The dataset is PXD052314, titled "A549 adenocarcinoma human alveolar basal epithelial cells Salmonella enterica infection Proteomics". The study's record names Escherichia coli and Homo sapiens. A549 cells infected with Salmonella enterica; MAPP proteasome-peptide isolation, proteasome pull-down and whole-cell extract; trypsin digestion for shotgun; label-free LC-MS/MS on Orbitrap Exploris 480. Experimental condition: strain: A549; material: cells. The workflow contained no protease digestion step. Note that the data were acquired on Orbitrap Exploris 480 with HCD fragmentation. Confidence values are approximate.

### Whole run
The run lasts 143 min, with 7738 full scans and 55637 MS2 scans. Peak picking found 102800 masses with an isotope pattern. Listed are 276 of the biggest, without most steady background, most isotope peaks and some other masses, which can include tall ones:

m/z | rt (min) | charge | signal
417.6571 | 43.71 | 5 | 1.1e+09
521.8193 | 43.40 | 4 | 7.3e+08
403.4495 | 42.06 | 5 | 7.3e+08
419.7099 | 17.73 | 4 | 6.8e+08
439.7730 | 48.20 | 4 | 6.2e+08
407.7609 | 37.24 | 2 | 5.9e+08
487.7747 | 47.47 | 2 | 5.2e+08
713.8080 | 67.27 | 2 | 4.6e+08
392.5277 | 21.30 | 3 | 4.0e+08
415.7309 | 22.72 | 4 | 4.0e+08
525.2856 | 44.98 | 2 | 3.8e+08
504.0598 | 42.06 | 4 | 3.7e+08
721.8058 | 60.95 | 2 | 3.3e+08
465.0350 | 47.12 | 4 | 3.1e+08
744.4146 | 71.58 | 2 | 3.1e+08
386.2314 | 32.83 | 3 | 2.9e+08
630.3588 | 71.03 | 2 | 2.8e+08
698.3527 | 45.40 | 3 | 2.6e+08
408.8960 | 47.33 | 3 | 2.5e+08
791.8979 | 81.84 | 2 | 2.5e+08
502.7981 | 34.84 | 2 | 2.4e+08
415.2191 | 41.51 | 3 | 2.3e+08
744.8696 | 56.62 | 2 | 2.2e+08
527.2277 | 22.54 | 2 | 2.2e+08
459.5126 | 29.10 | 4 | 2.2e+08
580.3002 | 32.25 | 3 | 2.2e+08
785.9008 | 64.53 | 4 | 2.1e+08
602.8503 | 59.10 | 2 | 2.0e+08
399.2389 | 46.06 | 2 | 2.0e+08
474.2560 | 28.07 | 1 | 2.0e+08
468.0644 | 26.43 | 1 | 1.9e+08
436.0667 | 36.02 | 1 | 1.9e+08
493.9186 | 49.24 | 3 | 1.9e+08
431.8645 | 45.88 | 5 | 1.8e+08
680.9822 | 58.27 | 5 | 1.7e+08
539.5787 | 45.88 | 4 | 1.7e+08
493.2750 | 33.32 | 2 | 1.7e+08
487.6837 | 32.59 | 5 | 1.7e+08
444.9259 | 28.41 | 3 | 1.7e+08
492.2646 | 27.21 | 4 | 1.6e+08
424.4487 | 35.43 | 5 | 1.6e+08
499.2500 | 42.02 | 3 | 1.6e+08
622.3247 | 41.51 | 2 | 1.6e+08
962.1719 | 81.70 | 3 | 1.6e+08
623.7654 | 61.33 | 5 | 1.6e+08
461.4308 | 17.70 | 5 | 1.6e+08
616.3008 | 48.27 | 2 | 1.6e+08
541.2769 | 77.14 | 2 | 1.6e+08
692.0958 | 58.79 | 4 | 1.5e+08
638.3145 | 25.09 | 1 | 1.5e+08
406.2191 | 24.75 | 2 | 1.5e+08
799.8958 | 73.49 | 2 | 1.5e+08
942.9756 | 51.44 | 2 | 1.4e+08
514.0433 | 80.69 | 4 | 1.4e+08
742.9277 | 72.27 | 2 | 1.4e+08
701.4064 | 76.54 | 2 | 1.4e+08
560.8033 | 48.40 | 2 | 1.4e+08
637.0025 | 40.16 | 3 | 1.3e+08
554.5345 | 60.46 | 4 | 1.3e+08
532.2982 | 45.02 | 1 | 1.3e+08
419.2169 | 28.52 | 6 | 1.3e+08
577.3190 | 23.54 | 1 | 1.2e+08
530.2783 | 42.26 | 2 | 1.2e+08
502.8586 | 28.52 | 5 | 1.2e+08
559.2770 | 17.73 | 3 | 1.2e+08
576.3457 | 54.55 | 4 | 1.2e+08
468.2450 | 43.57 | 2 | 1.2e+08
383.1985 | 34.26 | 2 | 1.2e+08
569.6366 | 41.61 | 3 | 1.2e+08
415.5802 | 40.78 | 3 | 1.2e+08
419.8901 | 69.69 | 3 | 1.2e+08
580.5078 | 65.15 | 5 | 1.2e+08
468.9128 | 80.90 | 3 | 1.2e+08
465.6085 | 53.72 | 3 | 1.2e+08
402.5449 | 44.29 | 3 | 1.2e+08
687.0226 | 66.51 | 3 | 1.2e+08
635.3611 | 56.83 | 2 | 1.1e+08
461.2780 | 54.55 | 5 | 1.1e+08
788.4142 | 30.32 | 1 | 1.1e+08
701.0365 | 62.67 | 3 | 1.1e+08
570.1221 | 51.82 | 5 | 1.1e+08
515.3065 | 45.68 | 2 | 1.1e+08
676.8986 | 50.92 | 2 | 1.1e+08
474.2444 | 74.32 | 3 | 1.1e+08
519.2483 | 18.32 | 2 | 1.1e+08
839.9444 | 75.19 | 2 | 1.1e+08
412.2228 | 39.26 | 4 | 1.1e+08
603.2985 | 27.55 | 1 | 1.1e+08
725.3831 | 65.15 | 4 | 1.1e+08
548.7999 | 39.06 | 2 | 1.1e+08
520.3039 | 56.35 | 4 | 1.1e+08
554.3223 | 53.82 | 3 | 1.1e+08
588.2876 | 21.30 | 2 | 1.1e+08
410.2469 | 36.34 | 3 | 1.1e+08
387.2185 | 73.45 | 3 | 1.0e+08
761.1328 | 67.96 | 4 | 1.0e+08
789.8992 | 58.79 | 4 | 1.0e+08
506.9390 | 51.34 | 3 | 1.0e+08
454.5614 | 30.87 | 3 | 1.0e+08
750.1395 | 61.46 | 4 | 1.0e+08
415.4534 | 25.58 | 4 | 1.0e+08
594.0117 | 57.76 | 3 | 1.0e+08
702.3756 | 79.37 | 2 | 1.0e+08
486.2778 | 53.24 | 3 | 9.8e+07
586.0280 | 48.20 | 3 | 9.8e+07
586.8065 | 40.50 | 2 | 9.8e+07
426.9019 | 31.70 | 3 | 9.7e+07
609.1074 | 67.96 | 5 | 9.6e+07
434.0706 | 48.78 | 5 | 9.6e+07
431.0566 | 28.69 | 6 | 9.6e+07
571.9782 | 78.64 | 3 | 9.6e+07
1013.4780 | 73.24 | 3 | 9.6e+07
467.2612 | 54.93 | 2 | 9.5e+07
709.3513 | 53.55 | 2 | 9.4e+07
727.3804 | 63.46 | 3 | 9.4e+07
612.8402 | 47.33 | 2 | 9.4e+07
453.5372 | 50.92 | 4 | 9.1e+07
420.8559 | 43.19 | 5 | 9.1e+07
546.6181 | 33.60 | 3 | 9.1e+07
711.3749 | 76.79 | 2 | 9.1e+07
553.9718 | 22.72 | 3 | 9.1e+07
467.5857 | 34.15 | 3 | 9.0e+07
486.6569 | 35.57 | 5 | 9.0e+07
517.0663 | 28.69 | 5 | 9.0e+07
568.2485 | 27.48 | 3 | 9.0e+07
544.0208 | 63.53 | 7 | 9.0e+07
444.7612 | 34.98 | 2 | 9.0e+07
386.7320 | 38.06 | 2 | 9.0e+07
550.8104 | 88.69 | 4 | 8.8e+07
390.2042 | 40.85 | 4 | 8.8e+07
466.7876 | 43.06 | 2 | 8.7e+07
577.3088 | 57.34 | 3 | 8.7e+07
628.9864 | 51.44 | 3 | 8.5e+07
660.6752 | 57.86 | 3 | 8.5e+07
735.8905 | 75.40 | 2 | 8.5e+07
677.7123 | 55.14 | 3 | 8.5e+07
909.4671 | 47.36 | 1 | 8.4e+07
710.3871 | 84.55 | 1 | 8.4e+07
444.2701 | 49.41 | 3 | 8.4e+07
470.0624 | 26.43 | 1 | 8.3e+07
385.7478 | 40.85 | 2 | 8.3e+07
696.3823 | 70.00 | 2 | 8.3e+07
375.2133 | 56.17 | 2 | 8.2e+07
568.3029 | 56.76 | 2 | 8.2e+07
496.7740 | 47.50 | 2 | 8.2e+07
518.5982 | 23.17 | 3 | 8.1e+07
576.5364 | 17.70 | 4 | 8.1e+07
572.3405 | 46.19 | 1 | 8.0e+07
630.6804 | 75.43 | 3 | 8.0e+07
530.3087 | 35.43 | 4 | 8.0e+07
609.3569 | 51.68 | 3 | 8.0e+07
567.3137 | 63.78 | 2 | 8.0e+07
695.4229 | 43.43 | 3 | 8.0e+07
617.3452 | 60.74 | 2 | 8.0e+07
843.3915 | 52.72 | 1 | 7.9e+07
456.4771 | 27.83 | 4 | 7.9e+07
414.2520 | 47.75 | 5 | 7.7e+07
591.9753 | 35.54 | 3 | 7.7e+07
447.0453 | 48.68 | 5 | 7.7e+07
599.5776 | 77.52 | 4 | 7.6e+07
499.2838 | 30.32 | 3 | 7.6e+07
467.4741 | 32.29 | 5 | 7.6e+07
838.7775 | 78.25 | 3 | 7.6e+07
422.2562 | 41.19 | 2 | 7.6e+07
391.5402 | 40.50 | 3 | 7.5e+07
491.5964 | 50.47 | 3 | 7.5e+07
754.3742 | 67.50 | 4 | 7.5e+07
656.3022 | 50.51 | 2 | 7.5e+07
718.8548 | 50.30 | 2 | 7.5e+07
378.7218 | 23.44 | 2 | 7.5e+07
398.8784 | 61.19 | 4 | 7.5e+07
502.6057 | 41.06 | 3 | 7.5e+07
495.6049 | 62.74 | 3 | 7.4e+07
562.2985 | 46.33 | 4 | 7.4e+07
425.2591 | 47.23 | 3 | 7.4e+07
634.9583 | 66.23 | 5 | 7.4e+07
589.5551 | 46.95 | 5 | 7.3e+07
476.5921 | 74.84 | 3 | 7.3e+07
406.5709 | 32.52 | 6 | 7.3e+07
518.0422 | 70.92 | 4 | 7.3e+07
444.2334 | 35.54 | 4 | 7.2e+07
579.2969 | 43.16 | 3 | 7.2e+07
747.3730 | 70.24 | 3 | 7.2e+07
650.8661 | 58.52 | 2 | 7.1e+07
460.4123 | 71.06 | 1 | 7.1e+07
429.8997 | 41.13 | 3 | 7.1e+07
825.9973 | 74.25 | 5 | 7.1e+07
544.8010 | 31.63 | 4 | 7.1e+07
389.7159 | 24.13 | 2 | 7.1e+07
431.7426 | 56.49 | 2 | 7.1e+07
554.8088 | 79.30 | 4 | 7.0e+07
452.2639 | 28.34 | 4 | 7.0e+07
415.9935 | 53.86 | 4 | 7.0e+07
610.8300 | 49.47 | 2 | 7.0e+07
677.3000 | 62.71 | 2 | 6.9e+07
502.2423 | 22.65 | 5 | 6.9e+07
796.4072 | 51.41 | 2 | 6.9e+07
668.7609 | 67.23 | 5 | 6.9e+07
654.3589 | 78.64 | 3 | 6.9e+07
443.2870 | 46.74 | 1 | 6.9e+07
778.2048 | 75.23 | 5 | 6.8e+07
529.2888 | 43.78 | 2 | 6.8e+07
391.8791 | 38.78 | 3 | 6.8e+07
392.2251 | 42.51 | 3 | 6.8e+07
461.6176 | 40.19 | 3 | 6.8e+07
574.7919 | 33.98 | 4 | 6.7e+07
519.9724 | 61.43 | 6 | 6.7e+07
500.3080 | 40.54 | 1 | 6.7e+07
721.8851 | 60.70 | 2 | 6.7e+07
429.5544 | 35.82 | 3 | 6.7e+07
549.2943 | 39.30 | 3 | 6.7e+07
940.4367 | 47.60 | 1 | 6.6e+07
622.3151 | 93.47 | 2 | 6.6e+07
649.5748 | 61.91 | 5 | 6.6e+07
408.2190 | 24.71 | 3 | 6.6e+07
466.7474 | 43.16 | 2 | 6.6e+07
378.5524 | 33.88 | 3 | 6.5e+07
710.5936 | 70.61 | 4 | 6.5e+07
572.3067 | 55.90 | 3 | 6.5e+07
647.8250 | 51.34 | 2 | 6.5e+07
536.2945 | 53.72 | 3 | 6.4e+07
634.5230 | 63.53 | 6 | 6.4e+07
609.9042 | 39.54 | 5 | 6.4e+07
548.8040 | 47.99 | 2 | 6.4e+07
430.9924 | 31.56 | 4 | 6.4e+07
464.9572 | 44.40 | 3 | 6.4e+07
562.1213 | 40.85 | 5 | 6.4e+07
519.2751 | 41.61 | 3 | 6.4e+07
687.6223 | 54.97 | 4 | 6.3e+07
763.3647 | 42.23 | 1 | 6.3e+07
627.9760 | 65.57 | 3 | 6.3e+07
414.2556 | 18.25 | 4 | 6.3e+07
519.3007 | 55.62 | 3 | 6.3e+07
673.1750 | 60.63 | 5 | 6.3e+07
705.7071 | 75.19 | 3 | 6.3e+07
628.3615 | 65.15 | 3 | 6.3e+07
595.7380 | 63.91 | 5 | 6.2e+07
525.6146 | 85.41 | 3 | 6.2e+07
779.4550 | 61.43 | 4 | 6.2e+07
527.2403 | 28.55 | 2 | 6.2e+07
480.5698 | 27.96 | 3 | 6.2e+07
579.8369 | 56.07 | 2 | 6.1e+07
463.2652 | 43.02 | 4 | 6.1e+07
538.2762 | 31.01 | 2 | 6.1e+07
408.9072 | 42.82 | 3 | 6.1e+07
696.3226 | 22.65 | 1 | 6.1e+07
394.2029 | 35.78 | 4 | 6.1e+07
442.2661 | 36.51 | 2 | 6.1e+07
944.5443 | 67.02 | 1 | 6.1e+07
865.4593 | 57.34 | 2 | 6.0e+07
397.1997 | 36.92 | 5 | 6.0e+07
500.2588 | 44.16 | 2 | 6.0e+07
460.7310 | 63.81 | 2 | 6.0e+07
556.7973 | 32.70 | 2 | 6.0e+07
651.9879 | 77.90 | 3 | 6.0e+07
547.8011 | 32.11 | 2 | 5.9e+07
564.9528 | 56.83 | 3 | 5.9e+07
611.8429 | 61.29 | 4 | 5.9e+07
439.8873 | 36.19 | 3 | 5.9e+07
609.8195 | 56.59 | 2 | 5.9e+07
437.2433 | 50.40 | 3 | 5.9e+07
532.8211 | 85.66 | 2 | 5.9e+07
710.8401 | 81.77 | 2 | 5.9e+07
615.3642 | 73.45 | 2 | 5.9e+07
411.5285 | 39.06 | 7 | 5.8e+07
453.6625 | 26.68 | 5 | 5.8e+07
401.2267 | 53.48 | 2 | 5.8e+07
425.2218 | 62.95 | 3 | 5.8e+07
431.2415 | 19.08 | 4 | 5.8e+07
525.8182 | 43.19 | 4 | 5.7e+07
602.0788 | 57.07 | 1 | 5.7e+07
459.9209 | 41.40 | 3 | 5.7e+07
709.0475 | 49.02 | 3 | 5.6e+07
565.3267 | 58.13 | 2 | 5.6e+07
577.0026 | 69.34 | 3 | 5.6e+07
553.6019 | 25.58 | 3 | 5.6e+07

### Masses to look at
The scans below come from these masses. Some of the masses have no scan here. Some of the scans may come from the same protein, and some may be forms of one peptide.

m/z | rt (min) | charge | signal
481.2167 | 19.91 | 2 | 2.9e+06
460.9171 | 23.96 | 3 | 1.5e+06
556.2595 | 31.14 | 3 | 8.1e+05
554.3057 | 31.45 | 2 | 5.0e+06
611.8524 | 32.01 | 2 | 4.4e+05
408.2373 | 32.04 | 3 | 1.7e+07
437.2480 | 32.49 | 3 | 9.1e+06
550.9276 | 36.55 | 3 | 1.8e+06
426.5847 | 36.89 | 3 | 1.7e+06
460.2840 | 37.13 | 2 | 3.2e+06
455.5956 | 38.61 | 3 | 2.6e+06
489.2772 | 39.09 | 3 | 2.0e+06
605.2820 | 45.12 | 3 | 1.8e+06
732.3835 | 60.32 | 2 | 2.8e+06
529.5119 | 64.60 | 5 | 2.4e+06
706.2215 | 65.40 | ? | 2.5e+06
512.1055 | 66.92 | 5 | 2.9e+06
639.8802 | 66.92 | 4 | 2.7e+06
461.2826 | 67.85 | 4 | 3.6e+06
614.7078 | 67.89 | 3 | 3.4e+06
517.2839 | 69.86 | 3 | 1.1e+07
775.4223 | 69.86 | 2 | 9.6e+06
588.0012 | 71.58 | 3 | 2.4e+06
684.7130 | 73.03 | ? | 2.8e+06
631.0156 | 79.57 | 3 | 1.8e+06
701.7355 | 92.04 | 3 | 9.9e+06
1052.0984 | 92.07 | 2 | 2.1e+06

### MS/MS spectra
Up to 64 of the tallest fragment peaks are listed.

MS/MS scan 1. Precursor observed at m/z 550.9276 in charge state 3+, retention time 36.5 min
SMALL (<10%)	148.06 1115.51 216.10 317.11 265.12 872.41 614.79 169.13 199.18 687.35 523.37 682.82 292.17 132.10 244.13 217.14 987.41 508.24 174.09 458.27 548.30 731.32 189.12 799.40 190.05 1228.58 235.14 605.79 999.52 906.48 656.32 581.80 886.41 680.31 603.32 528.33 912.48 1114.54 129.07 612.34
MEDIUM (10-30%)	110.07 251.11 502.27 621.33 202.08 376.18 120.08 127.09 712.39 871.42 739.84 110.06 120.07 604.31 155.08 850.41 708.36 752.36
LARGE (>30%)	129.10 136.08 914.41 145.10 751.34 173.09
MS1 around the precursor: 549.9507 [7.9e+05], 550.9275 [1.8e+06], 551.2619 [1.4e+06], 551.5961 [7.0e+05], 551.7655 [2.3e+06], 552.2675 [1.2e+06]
Peaks accounted for: 120.07 (y1 +T); 251.11 (y2 +M); 708.36 (y6); 871.42 (y7 +Y); 999.52 (y8 +K); 581.80 (y9++ +Y); 682.82 (y11++ +SD); 739.84 (y12++ +N); 173.09 (b2 +AT); 155.08 (b2-H2O); 145.10 (a2); 317.11 (int NSD); 508.24 (int KYTD); 136.08 (immonium Y)
Likeliest peptide: ATNSDYKYTDKIMT - 0.99

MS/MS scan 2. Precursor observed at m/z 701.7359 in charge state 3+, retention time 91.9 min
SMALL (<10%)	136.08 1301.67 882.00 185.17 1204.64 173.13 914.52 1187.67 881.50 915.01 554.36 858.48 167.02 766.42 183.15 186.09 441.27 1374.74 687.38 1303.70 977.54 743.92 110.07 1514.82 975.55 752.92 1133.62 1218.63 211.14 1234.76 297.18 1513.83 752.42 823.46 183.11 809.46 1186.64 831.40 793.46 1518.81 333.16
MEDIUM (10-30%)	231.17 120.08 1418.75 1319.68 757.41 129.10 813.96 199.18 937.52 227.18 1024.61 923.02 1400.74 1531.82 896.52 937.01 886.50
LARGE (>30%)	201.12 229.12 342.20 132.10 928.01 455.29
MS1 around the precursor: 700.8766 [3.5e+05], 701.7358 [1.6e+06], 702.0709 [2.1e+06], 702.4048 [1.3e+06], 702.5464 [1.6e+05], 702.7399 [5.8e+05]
Peaks accounted for: 132.10 (y1 +L); 231.17 (y2 +V); 881.50 (y16++); 229.12 (b2 +DL); 342.20 (b3 +I); 455.29 (b4 +L); 554.36 (b5 +V); 896.52 (b8 +DAR); 1024.61 (b9 +K); 1234.76 (b11 +PL); 793.46 (b14++ +FFG); 886.50 (b16++ +EG); 937.01 (b17++ +T); 1531.82 (y14-H2O); 766.42 (y14-H2O++); 928.01 (b17-H2O++); 977.54 (b18-H2O++); 201.12 (a2); 183.15 (int PL-CO); 199.18 (int LI-CO); 211.14 (int PL); 227.18 (int LI); 441.27 (int ILVD); 120.08 (immonium F); 882.00 (y16++ isotope); 937.52 (b17++ isotope)
Likeliest peptide: DLILVDARKPLFFGEGTVL - 0.99

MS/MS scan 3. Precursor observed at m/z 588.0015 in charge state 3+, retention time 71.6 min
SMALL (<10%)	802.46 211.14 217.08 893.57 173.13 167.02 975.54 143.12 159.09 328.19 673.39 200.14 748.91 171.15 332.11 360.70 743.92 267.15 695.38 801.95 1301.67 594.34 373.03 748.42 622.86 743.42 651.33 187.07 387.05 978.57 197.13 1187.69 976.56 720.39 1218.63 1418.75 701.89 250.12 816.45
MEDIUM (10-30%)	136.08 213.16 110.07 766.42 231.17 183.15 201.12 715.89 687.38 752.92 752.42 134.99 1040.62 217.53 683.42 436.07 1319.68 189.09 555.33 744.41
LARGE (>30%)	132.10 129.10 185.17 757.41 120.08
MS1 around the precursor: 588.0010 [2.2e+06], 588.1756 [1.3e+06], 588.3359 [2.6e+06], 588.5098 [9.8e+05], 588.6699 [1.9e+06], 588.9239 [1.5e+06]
Relative to scan 2, this peptide measures about 341.20 Da lighter. The peaks in common include that scan's y1 and y2. Moved by the same mass, divided by the ion's charge: that scan's b5 to 213.16 (b2 here), b8 to 555.33 (b5 here), b9 to 683.42 (b6 here), b14++ to 622.86 (b11++ here), b16++ to 715.89 (b13++ here).
Peaks accounted for: 132.10 (y1 +L); 231.17 (y2 +V); 213.16 (b2 +LV); 328.19 (b3 +D); 555.33 (b5 +AR); 683.42 (b6 +K); 1040.62 (b9 +PLF); 1187.69 (b10 +F); 622.86 (b11++ +G); 687.38 (b12++ +E); 715.89 (b13++ +G); 766.42 (b14++ +T); 673.39 (y12-H2O++); 757.41 (b14-H2O++); 185.17 (a2); 173.13 (int TV-CO); 183.15 (int PL-CO); 187.07 (int DA); 201.12 (int TV); 211.14 (int PL); 120.08 (immonium F)
Likeliest peptide: LVDARKPLFFGEGTVL - 0.99

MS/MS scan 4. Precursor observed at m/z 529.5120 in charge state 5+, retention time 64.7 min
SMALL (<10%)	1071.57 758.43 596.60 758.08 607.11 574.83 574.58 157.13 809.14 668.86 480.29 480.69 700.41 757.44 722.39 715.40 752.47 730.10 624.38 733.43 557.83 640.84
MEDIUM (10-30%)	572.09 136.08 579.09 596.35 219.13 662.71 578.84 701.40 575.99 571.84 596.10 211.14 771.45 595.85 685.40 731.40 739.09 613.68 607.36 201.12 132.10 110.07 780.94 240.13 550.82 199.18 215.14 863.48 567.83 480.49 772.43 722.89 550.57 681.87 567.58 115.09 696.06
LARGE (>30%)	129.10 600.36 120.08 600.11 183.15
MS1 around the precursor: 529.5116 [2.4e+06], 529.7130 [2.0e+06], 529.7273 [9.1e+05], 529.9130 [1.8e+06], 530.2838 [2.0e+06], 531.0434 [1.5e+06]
Peaks accounted for: 219.13 (y2 +LS); 715.40 (b6); 1071.57 (b9 +NLE); 681.87 (b11++ +KY); 731.40 (b12++ +V); 780.94 (b13++ +V); 701.40 (b18+++); 771.45 (b20+++ +PL); 809.14 (b21+++ +L); 201.12 (y2-H2O); 240.13 (b2-H2O); 722.89 (b12-NH3++); 136.08 (immonium Y)
Likeliest peptide: KEKTVENLEKYVVKDGKLPLLLS - 0.90

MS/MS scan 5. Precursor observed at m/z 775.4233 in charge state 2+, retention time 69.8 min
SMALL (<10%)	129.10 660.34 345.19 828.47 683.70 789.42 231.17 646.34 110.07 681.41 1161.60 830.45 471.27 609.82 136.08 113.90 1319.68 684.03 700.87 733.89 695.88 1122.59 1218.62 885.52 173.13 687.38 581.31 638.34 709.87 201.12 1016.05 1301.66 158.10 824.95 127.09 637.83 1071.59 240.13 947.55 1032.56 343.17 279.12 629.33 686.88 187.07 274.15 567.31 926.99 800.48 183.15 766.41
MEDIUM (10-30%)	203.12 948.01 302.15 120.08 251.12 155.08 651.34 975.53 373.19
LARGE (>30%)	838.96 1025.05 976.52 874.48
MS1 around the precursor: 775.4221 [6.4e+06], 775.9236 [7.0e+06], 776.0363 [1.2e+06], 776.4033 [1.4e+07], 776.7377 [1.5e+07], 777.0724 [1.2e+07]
Relative to scan 3, this peptide measures about 212.15 Da lighter. Shared peaks include scan 3's y2. Shifted by that mass, divided by the ion's charge: that scan's b5 to 343.17 (b3 here), b6 to 471.27 (b4 here), b9 to 828.47 (b7 here), b10 to 975.53 (b8 here), b12++ to 581.31 (b10++ here).
Peaks accounted for: 231.17 (y2 +VL); 187.07 (b2 +DA); 343.17 (b3 +R); 471.27 (b4 +K); 681.41 (b6 +PL); 828.47 (b7 +F); 975.53 (b8 +F); 1032.56 (b9 +G); 1161.60 (b10 +E); 581.31 (b10++); 1218.62 (b11 +G); 609.82 (b11++); 1319.68 (b12 +T); 660.34 (b12++); 709.87 (b13++ +V); 1301.66 (b12-H2O); 651.34 (b12-H2O++); 700.87 (b13-H2O++); 800.48 (a7); 947.55 (a8); 766.41 (prec-H2O++); 120.08 (immonium F)
Likeliest peptide: DARKPLFFGEGTVL - 0.99

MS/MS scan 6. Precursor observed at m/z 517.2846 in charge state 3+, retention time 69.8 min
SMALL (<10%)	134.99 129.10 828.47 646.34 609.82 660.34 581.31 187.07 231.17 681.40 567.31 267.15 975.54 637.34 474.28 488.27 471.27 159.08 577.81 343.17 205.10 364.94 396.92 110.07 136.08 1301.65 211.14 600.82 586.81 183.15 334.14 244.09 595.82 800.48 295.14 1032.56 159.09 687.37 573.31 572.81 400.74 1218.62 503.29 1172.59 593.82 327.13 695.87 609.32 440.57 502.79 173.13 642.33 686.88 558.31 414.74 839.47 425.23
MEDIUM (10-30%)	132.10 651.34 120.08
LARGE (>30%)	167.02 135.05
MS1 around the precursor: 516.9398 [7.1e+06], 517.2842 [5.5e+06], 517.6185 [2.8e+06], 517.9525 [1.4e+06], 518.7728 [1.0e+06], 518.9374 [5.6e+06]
The same neutral mass as scan 5, in a different charge state and at about the same time. Shared peaks include scan 5's b7, b8, b9, b10++, b11, b11++, b12++ and y2.
Peaks accounted for: 132.10 (y1 +L); 231.17 (y2 +V); 187.07 (b2 +DA); 343.17 (b3 +R); 471.27 (b4 +K); 681.40 (b6 +PL); 828.47 (b7 +F); 414.74 (b7++); 975.54 (b8 +F); 488.27 (b8++); 1032.56 (b9 +G); 581.31 (b10++ +E); 1218.62 (b11 +G); 609.82 (b11++); 660.34 (b12++ +T); 595.82 (y11-NH3++); 600.82 (b11-H2O++); 1301.65 (b12-H2O); 651.34 (b12-H2O++); 159.08 (a2); 800.48 (a7); 244.09 (int GEG); 334.14 (int FGE); 120.08 (immonium F)
Likeliest peptide: DARKPLFFGEGTVL - 0.99

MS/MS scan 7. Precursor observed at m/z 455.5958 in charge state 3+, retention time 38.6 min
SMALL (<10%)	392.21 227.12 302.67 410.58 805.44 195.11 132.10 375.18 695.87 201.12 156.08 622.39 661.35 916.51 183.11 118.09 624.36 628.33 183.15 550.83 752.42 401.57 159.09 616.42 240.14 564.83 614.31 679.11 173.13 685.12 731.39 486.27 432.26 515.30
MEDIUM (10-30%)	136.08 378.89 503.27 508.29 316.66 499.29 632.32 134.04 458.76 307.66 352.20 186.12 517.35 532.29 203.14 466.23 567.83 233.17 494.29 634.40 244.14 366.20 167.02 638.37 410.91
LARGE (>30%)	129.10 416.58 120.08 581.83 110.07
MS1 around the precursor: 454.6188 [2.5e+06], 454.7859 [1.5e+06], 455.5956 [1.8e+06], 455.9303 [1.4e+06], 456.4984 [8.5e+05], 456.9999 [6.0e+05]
Peaks accounted for: 203.14 (y2 +LA); 634.40 (y6); 244.14 (b2 +SR); 375.18 (b3 +M); 503.27 (b4 +K); 632.32 (b5 +E); 316.66 (b5++); 731.39 (b6 +V); 366.20 (b6++); 916.51 (b8 +GK); 458.76 (b8++); 508.29 (b9++ +V); 581.83 (b10++ +F); 638.37 (b11++ +L); 227.12 (b2-NH3); 614.31 (b5-H2O); 307.66 (b5-H2O++); 499.29 (b9-H2O++); 432.26 (int GKVF); 120.08 (immonium F)
Likeliest peptide: SRMKEVGKVFLA - 0.99

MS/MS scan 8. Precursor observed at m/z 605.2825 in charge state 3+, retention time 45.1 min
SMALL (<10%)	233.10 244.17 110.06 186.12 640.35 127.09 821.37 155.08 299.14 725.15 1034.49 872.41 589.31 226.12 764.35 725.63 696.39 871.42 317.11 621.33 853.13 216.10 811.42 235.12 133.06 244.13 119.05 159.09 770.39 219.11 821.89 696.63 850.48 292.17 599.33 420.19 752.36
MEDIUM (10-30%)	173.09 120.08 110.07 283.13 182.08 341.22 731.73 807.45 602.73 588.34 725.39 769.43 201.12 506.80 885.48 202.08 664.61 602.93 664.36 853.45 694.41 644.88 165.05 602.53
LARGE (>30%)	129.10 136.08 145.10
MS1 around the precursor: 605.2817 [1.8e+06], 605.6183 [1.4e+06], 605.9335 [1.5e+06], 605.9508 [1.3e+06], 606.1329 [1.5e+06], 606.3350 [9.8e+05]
Against scan 1, this peptide measures about 163.06 Da heavier. Recurring here: that scan's b2. Shifted by that mass, divided by the ion's charge: that scan's y1 to 283.13 (y2 here), y6 to 871.42 (y7 here), y7 to 1034.49 (y8 here), y11++ to 764.35 (y12++ here), y12++ to 821.37 (y13++ here).
Peaks accounted for: 182.08 (y1 +Y); 283.13 (y2 +T); 871.42 (y7); 1034.49 (y8 +Y); 764.35 (y12++); 821.37 (y13++ +N); 173.09 (b2 +AT); 752.36 (y6-H2O); 155.08 (b2-H2O); 145.10 (a2); 317.11 (int NSD); 136.08 (immonium Y)
Likeliest peptide: ATNSDYKYTDKIMTY - 0.99

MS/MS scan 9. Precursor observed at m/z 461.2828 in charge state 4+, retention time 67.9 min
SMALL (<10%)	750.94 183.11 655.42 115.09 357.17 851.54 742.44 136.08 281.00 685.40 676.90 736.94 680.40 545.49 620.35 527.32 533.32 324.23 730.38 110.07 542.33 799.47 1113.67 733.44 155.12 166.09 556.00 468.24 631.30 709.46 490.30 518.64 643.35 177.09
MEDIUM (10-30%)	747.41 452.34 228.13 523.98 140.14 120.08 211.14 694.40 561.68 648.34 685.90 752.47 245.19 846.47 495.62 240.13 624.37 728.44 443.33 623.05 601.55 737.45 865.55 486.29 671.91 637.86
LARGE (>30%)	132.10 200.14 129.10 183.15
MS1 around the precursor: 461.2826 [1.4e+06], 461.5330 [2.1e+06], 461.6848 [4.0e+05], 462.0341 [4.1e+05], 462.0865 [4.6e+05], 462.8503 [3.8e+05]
Peaks accounted for: 132.10 (y1 +L); 245.19 (y2 +L); 228.13 (b2 +NL); 357.17 (b3 +E); 648.34 (b5 +KY); 747.41 (b6 +V); 846.47 (b7 +V); 637.86 (b11++); 694.40 (b12++ +L); 495.62 (b13+++ +P); 799.47 (b14++ +L); 533.32 (b14+++); 468.24 (b4-NH3); 631.30 (b5-NH3); 730.38 (b6-NH3); 685.40 (b12-H2O++); 200.14 (a2); 183.15 (int LP-CO); 211.14 (int LP); 324.23 (int LPL); 136.08 (immonium Y)
Likeliest peptide: NLEKYVVKDGKLPLLL - 0.99

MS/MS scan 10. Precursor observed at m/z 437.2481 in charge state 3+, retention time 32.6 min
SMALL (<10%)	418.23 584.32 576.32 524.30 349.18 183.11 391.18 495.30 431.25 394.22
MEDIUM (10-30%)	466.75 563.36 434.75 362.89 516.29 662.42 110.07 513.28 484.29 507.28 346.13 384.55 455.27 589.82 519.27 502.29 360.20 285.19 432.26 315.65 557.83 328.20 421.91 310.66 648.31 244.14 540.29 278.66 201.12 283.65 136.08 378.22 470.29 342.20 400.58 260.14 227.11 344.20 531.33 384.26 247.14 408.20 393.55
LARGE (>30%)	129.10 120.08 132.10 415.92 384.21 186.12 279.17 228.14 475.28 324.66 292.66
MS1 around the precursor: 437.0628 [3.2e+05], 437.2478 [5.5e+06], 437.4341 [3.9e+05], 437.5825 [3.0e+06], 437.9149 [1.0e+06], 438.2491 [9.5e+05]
Peaks accounted for: 132.10 (y1 +L); 279.17 (y2 +F); 563.36 (y5 +GKV); 662.42 (y6 +V); 244.14 (b2 +SR); 391.18 (b3 +M[Oxidation]); 519.27 (b4 +K); 260.14 (b4++); 648.31 (b5 +E); 324.66 (b5++); 466.75 (b8++ +VGK); 516.29 (b9++ +V); 589.82 (b10++ +F); 227.11 (b2-NH3); 455.27 (b4-CH4SO); 584.32 (b5-CH4SO); 315.65 (b5-H2O++); 507.28 (b9-H2O++); 415.92 (prec-CH4SO+++); 431.25 (prec-H2O+++); 285.19 (int VGK); 384.26 (int VGKV); 432.26 (int GKVF); 120.08 (immonium F)
Likeliest peptide: SRM[Oxidation]KEVGKVFL - 0.99

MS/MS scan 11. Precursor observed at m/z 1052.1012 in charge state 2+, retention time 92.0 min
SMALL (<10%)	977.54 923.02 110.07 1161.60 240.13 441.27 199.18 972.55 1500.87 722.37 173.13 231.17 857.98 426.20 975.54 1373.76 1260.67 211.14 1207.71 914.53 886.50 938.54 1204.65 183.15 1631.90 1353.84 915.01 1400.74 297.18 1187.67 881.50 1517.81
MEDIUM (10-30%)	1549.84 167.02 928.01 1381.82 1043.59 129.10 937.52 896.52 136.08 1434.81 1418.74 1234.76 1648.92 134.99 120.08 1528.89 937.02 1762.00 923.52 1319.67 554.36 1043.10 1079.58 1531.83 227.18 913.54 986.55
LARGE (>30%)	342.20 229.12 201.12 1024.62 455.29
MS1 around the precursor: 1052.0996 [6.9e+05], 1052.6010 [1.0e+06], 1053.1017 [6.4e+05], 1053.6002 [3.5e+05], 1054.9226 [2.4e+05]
Same neutral mass as scan 2, in a different charge state and at about the same time. Shared peaks include that scan's b4, b5, b8, b9, b11, b17++, y2 and y16++.
Peaks accounted for: 231.17 (y2 +VL); 722.37 (y7); 1079.58 (y10 +PLF); 1434.81 (y13 +ARK); 1549.84 (y14 +D); 1648.92 (y15 +V); 1762.00 (y16 +L); 881.50 (y16++); 229.12 (b2 +DL); 342.20 (b3 +I); 455.29 (b4 +L); 554.36 (b5 +V); 896.52 (b8 +DAR); 1024.62 (b9 +K); 1234.76 (b11 +PL); 1381.82 (b12 +F); 1528.89 (b13 +F); 857.98 (b15++ +GE); 937.02 (b17++ +GT); 986.55 (b18++ +V); 1531.83 (y14-H2O); 928.01 (b17-H2O++); 977.54 (b18-H2O++); 201.12 (a2); 1043.59 (prec-NH3++); 183.15 (int PL-CO); 199.18 (int LI-CO); 211.14 (int PL); 227.18 (int LI); 441.27 (int ILVD); 120.08 (immonium F); 937.52 (b17++ isotope)
Likeliest peptide: DLILVDARKPLFFGEGTVL - 0.99

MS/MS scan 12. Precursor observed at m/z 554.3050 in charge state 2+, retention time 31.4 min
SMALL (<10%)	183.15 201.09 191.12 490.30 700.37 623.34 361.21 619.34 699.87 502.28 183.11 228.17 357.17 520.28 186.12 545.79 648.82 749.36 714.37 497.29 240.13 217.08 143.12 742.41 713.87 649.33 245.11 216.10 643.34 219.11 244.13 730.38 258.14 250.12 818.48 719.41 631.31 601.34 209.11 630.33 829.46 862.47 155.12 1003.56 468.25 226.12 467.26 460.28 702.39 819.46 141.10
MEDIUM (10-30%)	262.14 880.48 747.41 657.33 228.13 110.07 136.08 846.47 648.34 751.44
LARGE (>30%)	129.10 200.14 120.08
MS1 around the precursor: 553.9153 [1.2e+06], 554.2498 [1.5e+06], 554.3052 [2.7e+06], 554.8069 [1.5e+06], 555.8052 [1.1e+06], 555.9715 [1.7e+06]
Relative to scan 9, the neutral mass is about 734.51 Da lighter. Shared peaks include scan 9's b2, b3, b5, b6 and b7.
Peaks accounted for: 262.14 (y2 +KD); 361.21 (y3 +V); 460.28 (y4 +V); 623.34 (y5 +Y); 751.44 (y6 +K); 880.48 (y7 +E); 497.29 (y8++ +L); 228.13 (b2 +NL); 357.17 (b3 +E); 648.34 (b5 +KY); 747.41 (b6 +V); 846.47 (b7 +V); 244.13 (y2-H2O); 245.11 (y2-NH3); 862.47 (y7-H2O); 467.26 (b4-H2O); 468.25 (b4-NH3); 630.33 (b5-H2O); 631.31 (b5-NH3); 730.38 (b6-NH3); 829.46 (b7-NH3); 200.14 (a2); 719.41 (a6); 818.48 (a7); 545.79 (prec-NH3++); 228.17 (int VK); 240.13 (int EK-H2O); 258.14 (int EK); 490.30 (int KYVV); 520.28 (int EKYV); 136.08 (immonium Y)
Likeliest peptide: NLEKYVVKD - 0.99

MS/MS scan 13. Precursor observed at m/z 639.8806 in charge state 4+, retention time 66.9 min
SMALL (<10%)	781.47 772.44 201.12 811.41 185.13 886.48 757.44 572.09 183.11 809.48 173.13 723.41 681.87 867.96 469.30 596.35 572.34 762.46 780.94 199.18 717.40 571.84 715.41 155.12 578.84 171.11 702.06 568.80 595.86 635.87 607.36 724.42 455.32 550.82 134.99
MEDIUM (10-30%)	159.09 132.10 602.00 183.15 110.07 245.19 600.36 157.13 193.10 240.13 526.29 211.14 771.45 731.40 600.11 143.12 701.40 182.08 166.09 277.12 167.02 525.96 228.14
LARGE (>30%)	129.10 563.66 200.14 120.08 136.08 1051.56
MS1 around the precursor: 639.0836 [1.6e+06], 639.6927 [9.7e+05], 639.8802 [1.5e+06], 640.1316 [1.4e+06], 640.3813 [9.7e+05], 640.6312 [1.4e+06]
Compared with scan 4, this peptide measures about 87.03 Da lighter. Recurring here: that scan's b6, b11++, b12++, b13++, b18+++ and b20+++. Moved by the same mass: scan 4's y2 to 132.10 (y1 here).
Peaks accounted for: 132.10 (y1 +L); 245.19 (y2 +L); 455.32 (y4 +PL); 715.41 (b6); 681.87 (b11++); 731.40 (b12++ +V); 780.94 (b13++ +V); 563.66 (b14+++ +K); 602.00 (b15+++ +D); 701.40 (b18+++ +GKL); 771.45 (b20+++ +PL); 240.13 (b2-H2O); 136.08 (immonium Y)
Likeliest peptide: KEKTVENLEKYVVKDGKLPLLL - 0.90

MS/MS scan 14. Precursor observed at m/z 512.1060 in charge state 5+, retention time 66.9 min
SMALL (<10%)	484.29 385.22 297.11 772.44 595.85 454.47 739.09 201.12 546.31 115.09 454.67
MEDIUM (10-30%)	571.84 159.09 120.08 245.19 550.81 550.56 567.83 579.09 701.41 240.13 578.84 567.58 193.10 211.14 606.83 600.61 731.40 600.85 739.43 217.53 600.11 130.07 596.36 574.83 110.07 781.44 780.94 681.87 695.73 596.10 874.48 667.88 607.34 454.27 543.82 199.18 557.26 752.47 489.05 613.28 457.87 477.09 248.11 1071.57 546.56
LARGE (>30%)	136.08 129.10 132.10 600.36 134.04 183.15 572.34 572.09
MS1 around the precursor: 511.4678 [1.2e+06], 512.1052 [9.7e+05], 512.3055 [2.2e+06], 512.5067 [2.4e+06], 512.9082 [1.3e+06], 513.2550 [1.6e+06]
Same neutral mass as scan 13, in a different charge state and at about the same time. Shared peaks include scan 13's b11++, b12++, b13++, b18+++, y1 and y2.
Peaks accounted for: 132.10 (y1 +L); 245.19 (y2 +L); 1071.57 (b9); 681.87 (b11++ +KY); 731.40 (b12++ +V); 780.94 (b13++ +V); 701.41 (b18+++); 240.13 (b2-H2O); 136.08 (immonium Y); 781.44 (b13++ isotope)
Likeliest peptide: KEKTVENLEKYVVKDGKLPLLL - 0.90

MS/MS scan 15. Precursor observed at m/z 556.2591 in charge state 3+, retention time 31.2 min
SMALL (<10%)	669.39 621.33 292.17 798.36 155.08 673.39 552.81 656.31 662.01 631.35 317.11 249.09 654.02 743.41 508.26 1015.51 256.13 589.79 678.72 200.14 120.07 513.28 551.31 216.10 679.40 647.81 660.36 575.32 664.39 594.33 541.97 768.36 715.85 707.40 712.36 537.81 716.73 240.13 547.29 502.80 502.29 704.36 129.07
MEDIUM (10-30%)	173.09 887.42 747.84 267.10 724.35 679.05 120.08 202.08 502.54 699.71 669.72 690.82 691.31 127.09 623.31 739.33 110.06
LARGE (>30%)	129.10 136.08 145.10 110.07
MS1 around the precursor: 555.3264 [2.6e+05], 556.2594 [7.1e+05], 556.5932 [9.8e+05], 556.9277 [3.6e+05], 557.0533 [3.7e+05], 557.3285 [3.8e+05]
Against scan 1, this peptide measures about 15.99 Da heavier. The peaks in common include that scan's b2 and y1. Moved by the same mass, divided by the ion's charge: scan 1's y2 to 267.10, y6 to 724.35, y7 to 887.42, y8 to 1015.51, y9++ to 589.79.
Peaks accounted for: 120.07 (y1 +T); 267.10 (y2 +M[Oxidation]); 623.31 (y5 +DKI); 724.35 (y6 +T); 887.42 (y7 +Y); 1015.51 (y8 +K); 508.26 (y8++); 589.79 (y9++ +Y); 690.82 (y11++ +SD); 747.84 (y12++ +N); 798.36 (y13++ +T); 173.09 (b2 +AT); 249.09 (y2-H2O); 660.36 (y6-CH4SO); 715.85 (y12-CH4SO++); 739.33 (y12-NH3++); 155.08 (b2-H2O); 145.10 (a2); 317.11 (int NSD); 136.08 (immonium Y)
Likeliest peptide: ATNSDYKYTDKIM[Oxidation]T - 0.99

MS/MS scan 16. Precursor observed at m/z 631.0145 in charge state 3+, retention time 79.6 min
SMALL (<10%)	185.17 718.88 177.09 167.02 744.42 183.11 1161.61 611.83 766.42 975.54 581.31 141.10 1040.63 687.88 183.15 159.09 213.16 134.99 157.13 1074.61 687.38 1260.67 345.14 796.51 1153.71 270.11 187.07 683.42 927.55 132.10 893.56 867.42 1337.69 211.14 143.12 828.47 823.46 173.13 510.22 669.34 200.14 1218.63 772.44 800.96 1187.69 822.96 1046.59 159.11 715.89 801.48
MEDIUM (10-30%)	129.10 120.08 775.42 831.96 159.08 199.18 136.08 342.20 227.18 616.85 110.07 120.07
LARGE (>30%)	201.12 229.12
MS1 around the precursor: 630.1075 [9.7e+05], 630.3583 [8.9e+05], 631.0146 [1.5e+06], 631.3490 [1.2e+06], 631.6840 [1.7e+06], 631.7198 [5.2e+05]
Compared with scan 2, the neutral mass is about 212.16 Da lighter. Shared peaks include that scan's b2 and b3. Moved by the same mass, divided by the ion's charge: that scan's y16++ to 775.42 (y14++ here).
Peaks accounted for: 120.07 (y1 +T); 177.09 (y2 +G); 510.22 (y5 +FGE); 867.42 (y8 +PLF); 611.83 (y11++ +ARK); 1337.69 (y12 +D); 669.34 (y12++); 718.88 (y13++ +V); 775.42 (y14++ +L); 831.96 (y15++ +I); 229.12 (b2 +DL); 342.20 (b3 +I); 159.08 (y2-H2O); 345.14 (y4-H2O); 766.42 (y14-H2O++); 822.96 (y15-H2O++); 823.46 (y15-NH3++); 201.12 (a2); 183.15 (int PL-CO); 185.17 (int LV-CO); 187.07 (int DA); 199.18 (int LI-CO); 211.14 (int PL); 213.16 (int LV); 227.18 (int LI); 120.08 (immonium F)
Likeliest peptide: DLILVDARKPLFFGEGT - 0.99

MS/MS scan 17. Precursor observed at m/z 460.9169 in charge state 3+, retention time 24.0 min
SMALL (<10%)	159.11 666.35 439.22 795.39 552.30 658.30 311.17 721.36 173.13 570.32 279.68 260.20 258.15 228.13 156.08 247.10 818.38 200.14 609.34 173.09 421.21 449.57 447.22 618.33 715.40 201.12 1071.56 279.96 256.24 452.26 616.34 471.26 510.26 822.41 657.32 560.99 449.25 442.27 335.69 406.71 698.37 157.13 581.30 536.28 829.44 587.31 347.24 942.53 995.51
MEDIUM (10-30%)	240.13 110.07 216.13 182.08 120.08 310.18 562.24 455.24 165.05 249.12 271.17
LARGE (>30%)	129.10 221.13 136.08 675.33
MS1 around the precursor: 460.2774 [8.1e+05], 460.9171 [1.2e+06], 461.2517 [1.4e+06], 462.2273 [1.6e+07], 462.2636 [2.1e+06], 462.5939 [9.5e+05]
Peaks accounted for: 182.08 (y1 +Y); 310.18 (y2 +K); 439.22 (y3 +E); 552.30 (y4 +L); 666.35 (y5 +N); 795.39 (y6 +E); 995.51 (y8 +TV); 258.15 (b2 +KE); 715.40 (b6); 829.44 (b7 +N); 942.53 (b8 +L); 1071.56 (b9 +E); 421.21 (y3-H2O); 240.13 (b2-H2O); 698.37 (b6-NH3); 406.71 (b7-NH3++); 455.24 (prec-NH3+++); 136.08 (immonium Y)
Likeliest peptide: KEKTVENLEKY - 0.99

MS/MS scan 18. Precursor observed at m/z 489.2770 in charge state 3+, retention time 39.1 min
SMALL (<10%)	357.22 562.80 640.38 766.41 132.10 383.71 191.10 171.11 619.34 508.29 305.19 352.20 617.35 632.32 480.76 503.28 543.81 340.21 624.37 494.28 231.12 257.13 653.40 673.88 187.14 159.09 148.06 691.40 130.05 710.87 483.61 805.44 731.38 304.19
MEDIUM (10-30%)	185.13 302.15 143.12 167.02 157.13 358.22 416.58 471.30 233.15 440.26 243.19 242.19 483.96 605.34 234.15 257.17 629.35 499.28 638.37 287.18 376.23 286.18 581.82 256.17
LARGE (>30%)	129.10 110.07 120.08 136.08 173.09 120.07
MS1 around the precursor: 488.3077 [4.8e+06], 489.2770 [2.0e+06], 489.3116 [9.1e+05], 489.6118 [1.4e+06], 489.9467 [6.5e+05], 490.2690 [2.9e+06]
Relative to scan 7, the neutral mass is about 101.04 Da heavier. Recurring here: that scan's b4, b5, b9++, b10++ and b11++. Moved by the same mass: scan 7's y2 to 304.19 (y3 here).
Peaks accounted for: 120.07 (y1 +T); 191.10 (y2 +A); 304.19 (y3 +L); 503.28 (b4); 632.32 (b5 +E); 508.29 (b9++); 581.82 (b10++ +F); 638.37 (b11++ +L); 673.88 (b12++ +A); 173.09 (y2-H2O); 286.18 (y3-H2O); 499.28 (b9-H2O++); 483.61 (prec-NH3+++); 357.22 (int KEV); 120.08 (immonium F)
Likeliest peptide: SRMKEVGKVFLAT - 0.99

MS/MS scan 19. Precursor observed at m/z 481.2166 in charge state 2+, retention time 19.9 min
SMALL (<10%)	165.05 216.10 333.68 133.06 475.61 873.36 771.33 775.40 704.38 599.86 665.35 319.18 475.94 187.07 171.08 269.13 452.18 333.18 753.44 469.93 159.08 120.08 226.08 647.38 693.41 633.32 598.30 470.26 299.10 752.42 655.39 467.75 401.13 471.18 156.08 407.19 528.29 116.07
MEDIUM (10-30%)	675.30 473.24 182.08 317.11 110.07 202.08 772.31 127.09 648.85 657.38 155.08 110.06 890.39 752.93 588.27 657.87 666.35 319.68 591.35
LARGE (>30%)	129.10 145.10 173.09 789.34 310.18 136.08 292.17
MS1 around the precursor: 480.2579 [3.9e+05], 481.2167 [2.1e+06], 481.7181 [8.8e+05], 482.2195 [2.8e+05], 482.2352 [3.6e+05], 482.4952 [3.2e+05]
Against scan 1, this peptide measures about 689.34 Da lighter. Recurring here: that scan's b2. Shifted by that mass: scan 1's y7 to 182.08 (y1 here), y8 to 310.18 (y2 here).
Peaks accounted for: 182.08 (y1 +Y); 310.18 (y2 +K); 473.24 (y3 +Y); 588.27 (y4 +D); 675.30 (y5 +S); 789.34 (y6 +N); 890.39 (y7 +T); 173.09 (b2 +AT); 292.17 (y2-H2O); 771.33 (y6-H2O); 772.31 (y6-NH3); 873.36 (y7-NH3); 155.08 (b2-H2O); 269.13 (b3-H2O); 471.18 (b5-H2O); 145.10 (a2); 202.08 (int NS); 216.10 (int TN); 299.10 (int NSD-H2O); 317.11 (int NSD); 407.19 (int DYK); 136.08 (immonium Y)
Likeliest peptide: ATNSDYKY - 0.99

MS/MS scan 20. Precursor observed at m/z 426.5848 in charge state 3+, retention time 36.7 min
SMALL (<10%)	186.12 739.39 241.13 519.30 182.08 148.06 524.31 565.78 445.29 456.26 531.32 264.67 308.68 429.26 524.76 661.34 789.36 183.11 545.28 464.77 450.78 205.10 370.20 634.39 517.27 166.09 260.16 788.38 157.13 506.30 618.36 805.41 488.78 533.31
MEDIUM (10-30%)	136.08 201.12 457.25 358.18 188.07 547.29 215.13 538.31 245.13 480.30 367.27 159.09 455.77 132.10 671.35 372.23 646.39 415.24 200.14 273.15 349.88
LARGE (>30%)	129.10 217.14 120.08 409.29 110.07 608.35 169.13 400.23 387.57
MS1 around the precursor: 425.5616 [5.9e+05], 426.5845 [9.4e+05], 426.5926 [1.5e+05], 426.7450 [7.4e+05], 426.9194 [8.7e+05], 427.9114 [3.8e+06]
Compared with scan 7, the neutral mass is about 87.03 Da lighter. Shared peaks include that scan's y6. Shifted by that mass, divided by the ion's charge: scan 7's b5 to 545.28 (b4 here), b5++ to 273.15 (b4++ here), b8++ to 415.24 (b7++ here), b9++ to 464.77 (b8++ here), b10++ to 538.31 (b9++ here).
Peaks accounted for: 634.39 (y6); 545.28 (b4); 273.15 (b4++); 415.24 (b7++ +VGK); 464.77 (b8++ +V); 538.31 (b9++ +F); 455.77 (b8-H2O++); 456.26 (b8-NH3++); 260.16 (a2); 120.08 (immonium F)
Likeliest peptide: RMKEVGKVFLA - 0.90
Likely co-fragmented peptide: SNRVVDLMAHM[Oxidation]ASKE/4 at m/z 426.71, with 148.06 (y1); 358.18 (b3); 457.25 (b4); 671.35 (b6); 789.36 (y7)

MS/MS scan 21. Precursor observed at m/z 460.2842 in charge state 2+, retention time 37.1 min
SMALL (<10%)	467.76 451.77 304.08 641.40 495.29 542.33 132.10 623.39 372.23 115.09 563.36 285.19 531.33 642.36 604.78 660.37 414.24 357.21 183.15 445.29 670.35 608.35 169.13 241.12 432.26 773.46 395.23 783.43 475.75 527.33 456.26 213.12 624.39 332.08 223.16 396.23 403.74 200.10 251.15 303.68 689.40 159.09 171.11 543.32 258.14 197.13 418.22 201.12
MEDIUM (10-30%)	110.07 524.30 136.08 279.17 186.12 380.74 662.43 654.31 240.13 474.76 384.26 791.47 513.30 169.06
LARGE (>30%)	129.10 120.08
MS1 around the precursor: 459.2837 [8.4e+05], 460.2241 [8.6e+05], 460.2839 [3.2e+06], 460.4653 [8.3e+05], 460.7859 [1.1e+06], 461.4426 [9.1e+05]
Relative to scan 10, the neutral mass is about 390.17 Da lighter. Recurring here: that scan's y1, y2, y5 and y6. Moved by the same mass: scan 10's b5 to 258.14 (b2 here).
Peaks accounted for: 132.10 (y1 +L); 279.17 (y2 +F); 563.36 (y5 +GKV); 662.43 (y6 +V); 791.47 (y7 +E); 258.14 (b2 +KE); 357.21 (b3 +V); 414.24 (b4 +G); 542.33 (b5 +K); 641.40 (b6 +V); 773.46 (y7-H2O); 240.13 (b2-H2O); 241.12 (b2-NH3); 396.23 (b4-H2O); 623.39 (b6-H2O); 451.77 (prec-NH3++); 285.19 (int VGK); 384.26 (int VGKV); 432.26 (int GKVF); 120.08 (immonium F)
Likeliest peptide: KEVGKVFL - 0.99

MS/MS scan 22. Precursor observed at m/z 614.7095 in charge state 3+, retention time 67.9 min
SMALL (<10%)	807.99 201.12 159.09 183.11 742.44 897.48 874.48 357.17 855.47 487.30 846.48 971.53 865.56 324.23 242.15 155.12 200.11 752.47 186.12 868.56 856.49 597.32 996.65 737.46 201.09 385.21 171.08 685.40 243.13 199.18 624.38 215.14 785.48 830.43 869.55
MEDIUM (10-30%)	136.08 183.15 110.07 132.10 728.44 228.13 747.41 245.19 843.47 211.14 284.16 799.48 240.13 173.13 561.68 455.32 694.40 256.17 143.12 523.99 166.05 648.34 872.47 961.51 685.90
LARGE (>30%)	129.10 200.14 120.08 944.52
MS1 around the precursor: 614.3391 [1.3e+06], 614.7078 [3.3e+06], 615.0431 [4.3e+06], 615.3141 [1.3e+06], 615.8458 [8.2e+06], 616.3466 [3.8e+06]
Same neutral mass as scan 9, in a different charge state and at about the same time. Recurring here: that scan's b3, b5, b6, b7, b12++, b14++, y1 and y2.
Peaks accounted for: 132.10 (y1 +L); 245.19 (y2 +L); 455.32 (y4 +PL); 868.56 (y8); 996.65 (y9 +K); 807.99 (y14++); 228.13 (b2 +NL); 357.17 (b3 +E); 648.34 (b5 +KY); 747.41 (b6 +V); 846.48 (b7 +V); 694.40 (b12++); 799.48 (b14++ +PL); 685.40 (b12-H2O++); 685.90 (b12-NH3++); 200.14 (a2); 324.23 (int LPL); 136.08 (immonium Y)
Likeliest peptide: NLEKYVVKDGKLPLLL - 0.99

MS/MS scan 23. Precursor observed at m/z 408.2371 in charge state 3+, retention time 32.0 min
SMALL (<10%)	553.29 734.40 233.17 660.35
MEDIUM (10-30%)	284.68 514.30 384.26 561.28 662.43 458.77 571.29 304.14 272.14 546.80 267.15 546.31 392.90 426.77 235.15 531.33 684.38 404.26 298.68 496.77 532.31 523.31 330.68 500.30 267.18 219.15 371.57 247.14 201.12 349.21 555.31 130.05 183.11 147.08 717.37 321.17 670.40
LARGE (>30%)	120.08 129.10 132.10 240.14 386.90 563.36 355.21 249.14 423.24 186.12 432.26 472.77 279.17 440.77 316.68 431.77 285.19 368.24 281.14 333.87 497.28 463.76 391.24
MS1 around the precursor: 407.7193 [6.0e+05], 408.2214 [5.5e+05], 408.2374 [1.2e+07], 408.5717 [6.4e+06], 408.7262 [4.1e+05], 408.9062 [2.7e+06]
Compared with scan 10, this peptide measures about 87.03 Da lighter. Recurring here: that scan's y1, y2, y5 and y6. Moved by the same mass, divided by the ion's charge: that scan's b3 to 304.14 (b2 here), b5 to 561.28 (b4 here), b5++ to 281.14 (b4++ here), b8++ to 423.24 (b7++ here), b9++ to 472.77 (b8++ here).
Peaks accounted for: 132.10 (y1 +L); 279.17 (y2 +F); 563.36 (y5 +GKV); 662.43 (y6 +V); 304.14 (b2 +RM[Oxidation]); 561.28 (b4 +KE); 281.14 (b4++); 660.35 (b5 +V); 330.68 (b5++); 717.37 (b6 +G); 423.24 (b7++ +K); 472.77 (b8++ +V); 546.31 (b9++ +F); 368.24 (b3-CH4SO); 272.14 (b4-H2O++); 463.76 (b8-H2O++); 386.90 (prec-CH4SO+++); 285.19 (int VGK); 384.26 (int VGKV); 120.08 (immonium F); 546.80 (b9++ isotope)
Likeliest peptide: RM[Oxidation]KEVGKVFL - 0.99

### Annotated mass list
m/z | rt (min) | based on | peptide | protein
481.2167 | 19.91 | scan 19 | ATNSDYKY | NT5C2
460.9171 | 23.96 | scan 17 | KEKTVENLEKY | NT5C2
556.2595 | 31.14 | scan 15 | ATNSDYKYTDKIM[Oxidation]T | NT5C2
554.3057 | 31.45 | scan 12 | NLEKYVVKD | NT5C2
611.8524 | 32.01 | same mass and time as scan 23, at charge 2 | RM[Oxidation]KEVGKVFL | NT5C2
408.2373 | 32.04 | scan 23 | RM[Oxidation]KEVGKVFL | NT5C2
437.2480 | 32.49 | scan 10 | SRM[Oxidation]KEVGKVFL | NT5C2
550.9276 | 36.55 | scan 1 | ATNSDYKYTDKIMT | NT5C2
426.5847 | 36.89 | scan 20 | RMKEVGKVFLA | NT5C2
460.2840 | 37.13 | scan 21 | KEVGKVFL | NT5C2 (or a close relative)
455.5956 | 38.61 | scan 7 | SRMKEVGKVFLA | NT5C2
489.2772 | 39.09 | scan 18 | SRMKEVGKVFLAT | NT5C2
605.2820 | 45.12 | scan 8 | ATNSDYKYTDKIMTY | NT5C2
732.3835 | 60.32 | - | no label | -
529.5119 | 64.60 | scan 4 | KEKTVENLEKYVVKDGKLPLLLS | NT5C2
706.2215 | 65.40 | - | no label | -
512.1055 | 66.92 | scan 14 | KEKTVENLEKYVVKDGKLPLLL | NT5C2
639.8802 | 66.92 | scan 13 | KEKTVENLEKYVVKDGKLPLLL | NT5C2
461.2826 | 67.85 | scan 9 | NLEKYVVKDGKLPLLL | NT5C2
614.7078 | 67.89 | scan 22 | NLEKYVVKDGKLPLLL | NT5C2
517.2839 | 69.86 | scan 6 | DARKPLFFGEGTVL | NT5C2
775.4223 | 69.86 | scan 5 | DARKPLFFGEGTVL | NT5C2
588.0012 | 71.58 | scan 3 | LVDARKPLFFGEGTVL | NT5C2
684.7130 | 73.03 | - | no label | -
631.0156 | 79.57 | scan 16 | DLILVDARKPLFFGEGT | NT5C2
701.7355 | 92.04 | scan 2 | DLILVDARKPLFFGEGTVL | NT5C2
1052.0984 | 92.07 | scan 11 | DLILVDARKPLFFGEGTVL | NT5C2

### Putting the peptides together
- Scans 1, 2, 3, 4, 5, 6, 7, 8, 9, 10, 11, 12, 13, 14, 15, 16, 17, 18, 19, 20, 21, 22 and 23: 18 peptides of Cytosolic purine 5'-nucleotidase (NT5C2, P49902). These scans cover residues 215-262 and 284-302 of its 561 residues. 1 of the peptides could also come from a close relative.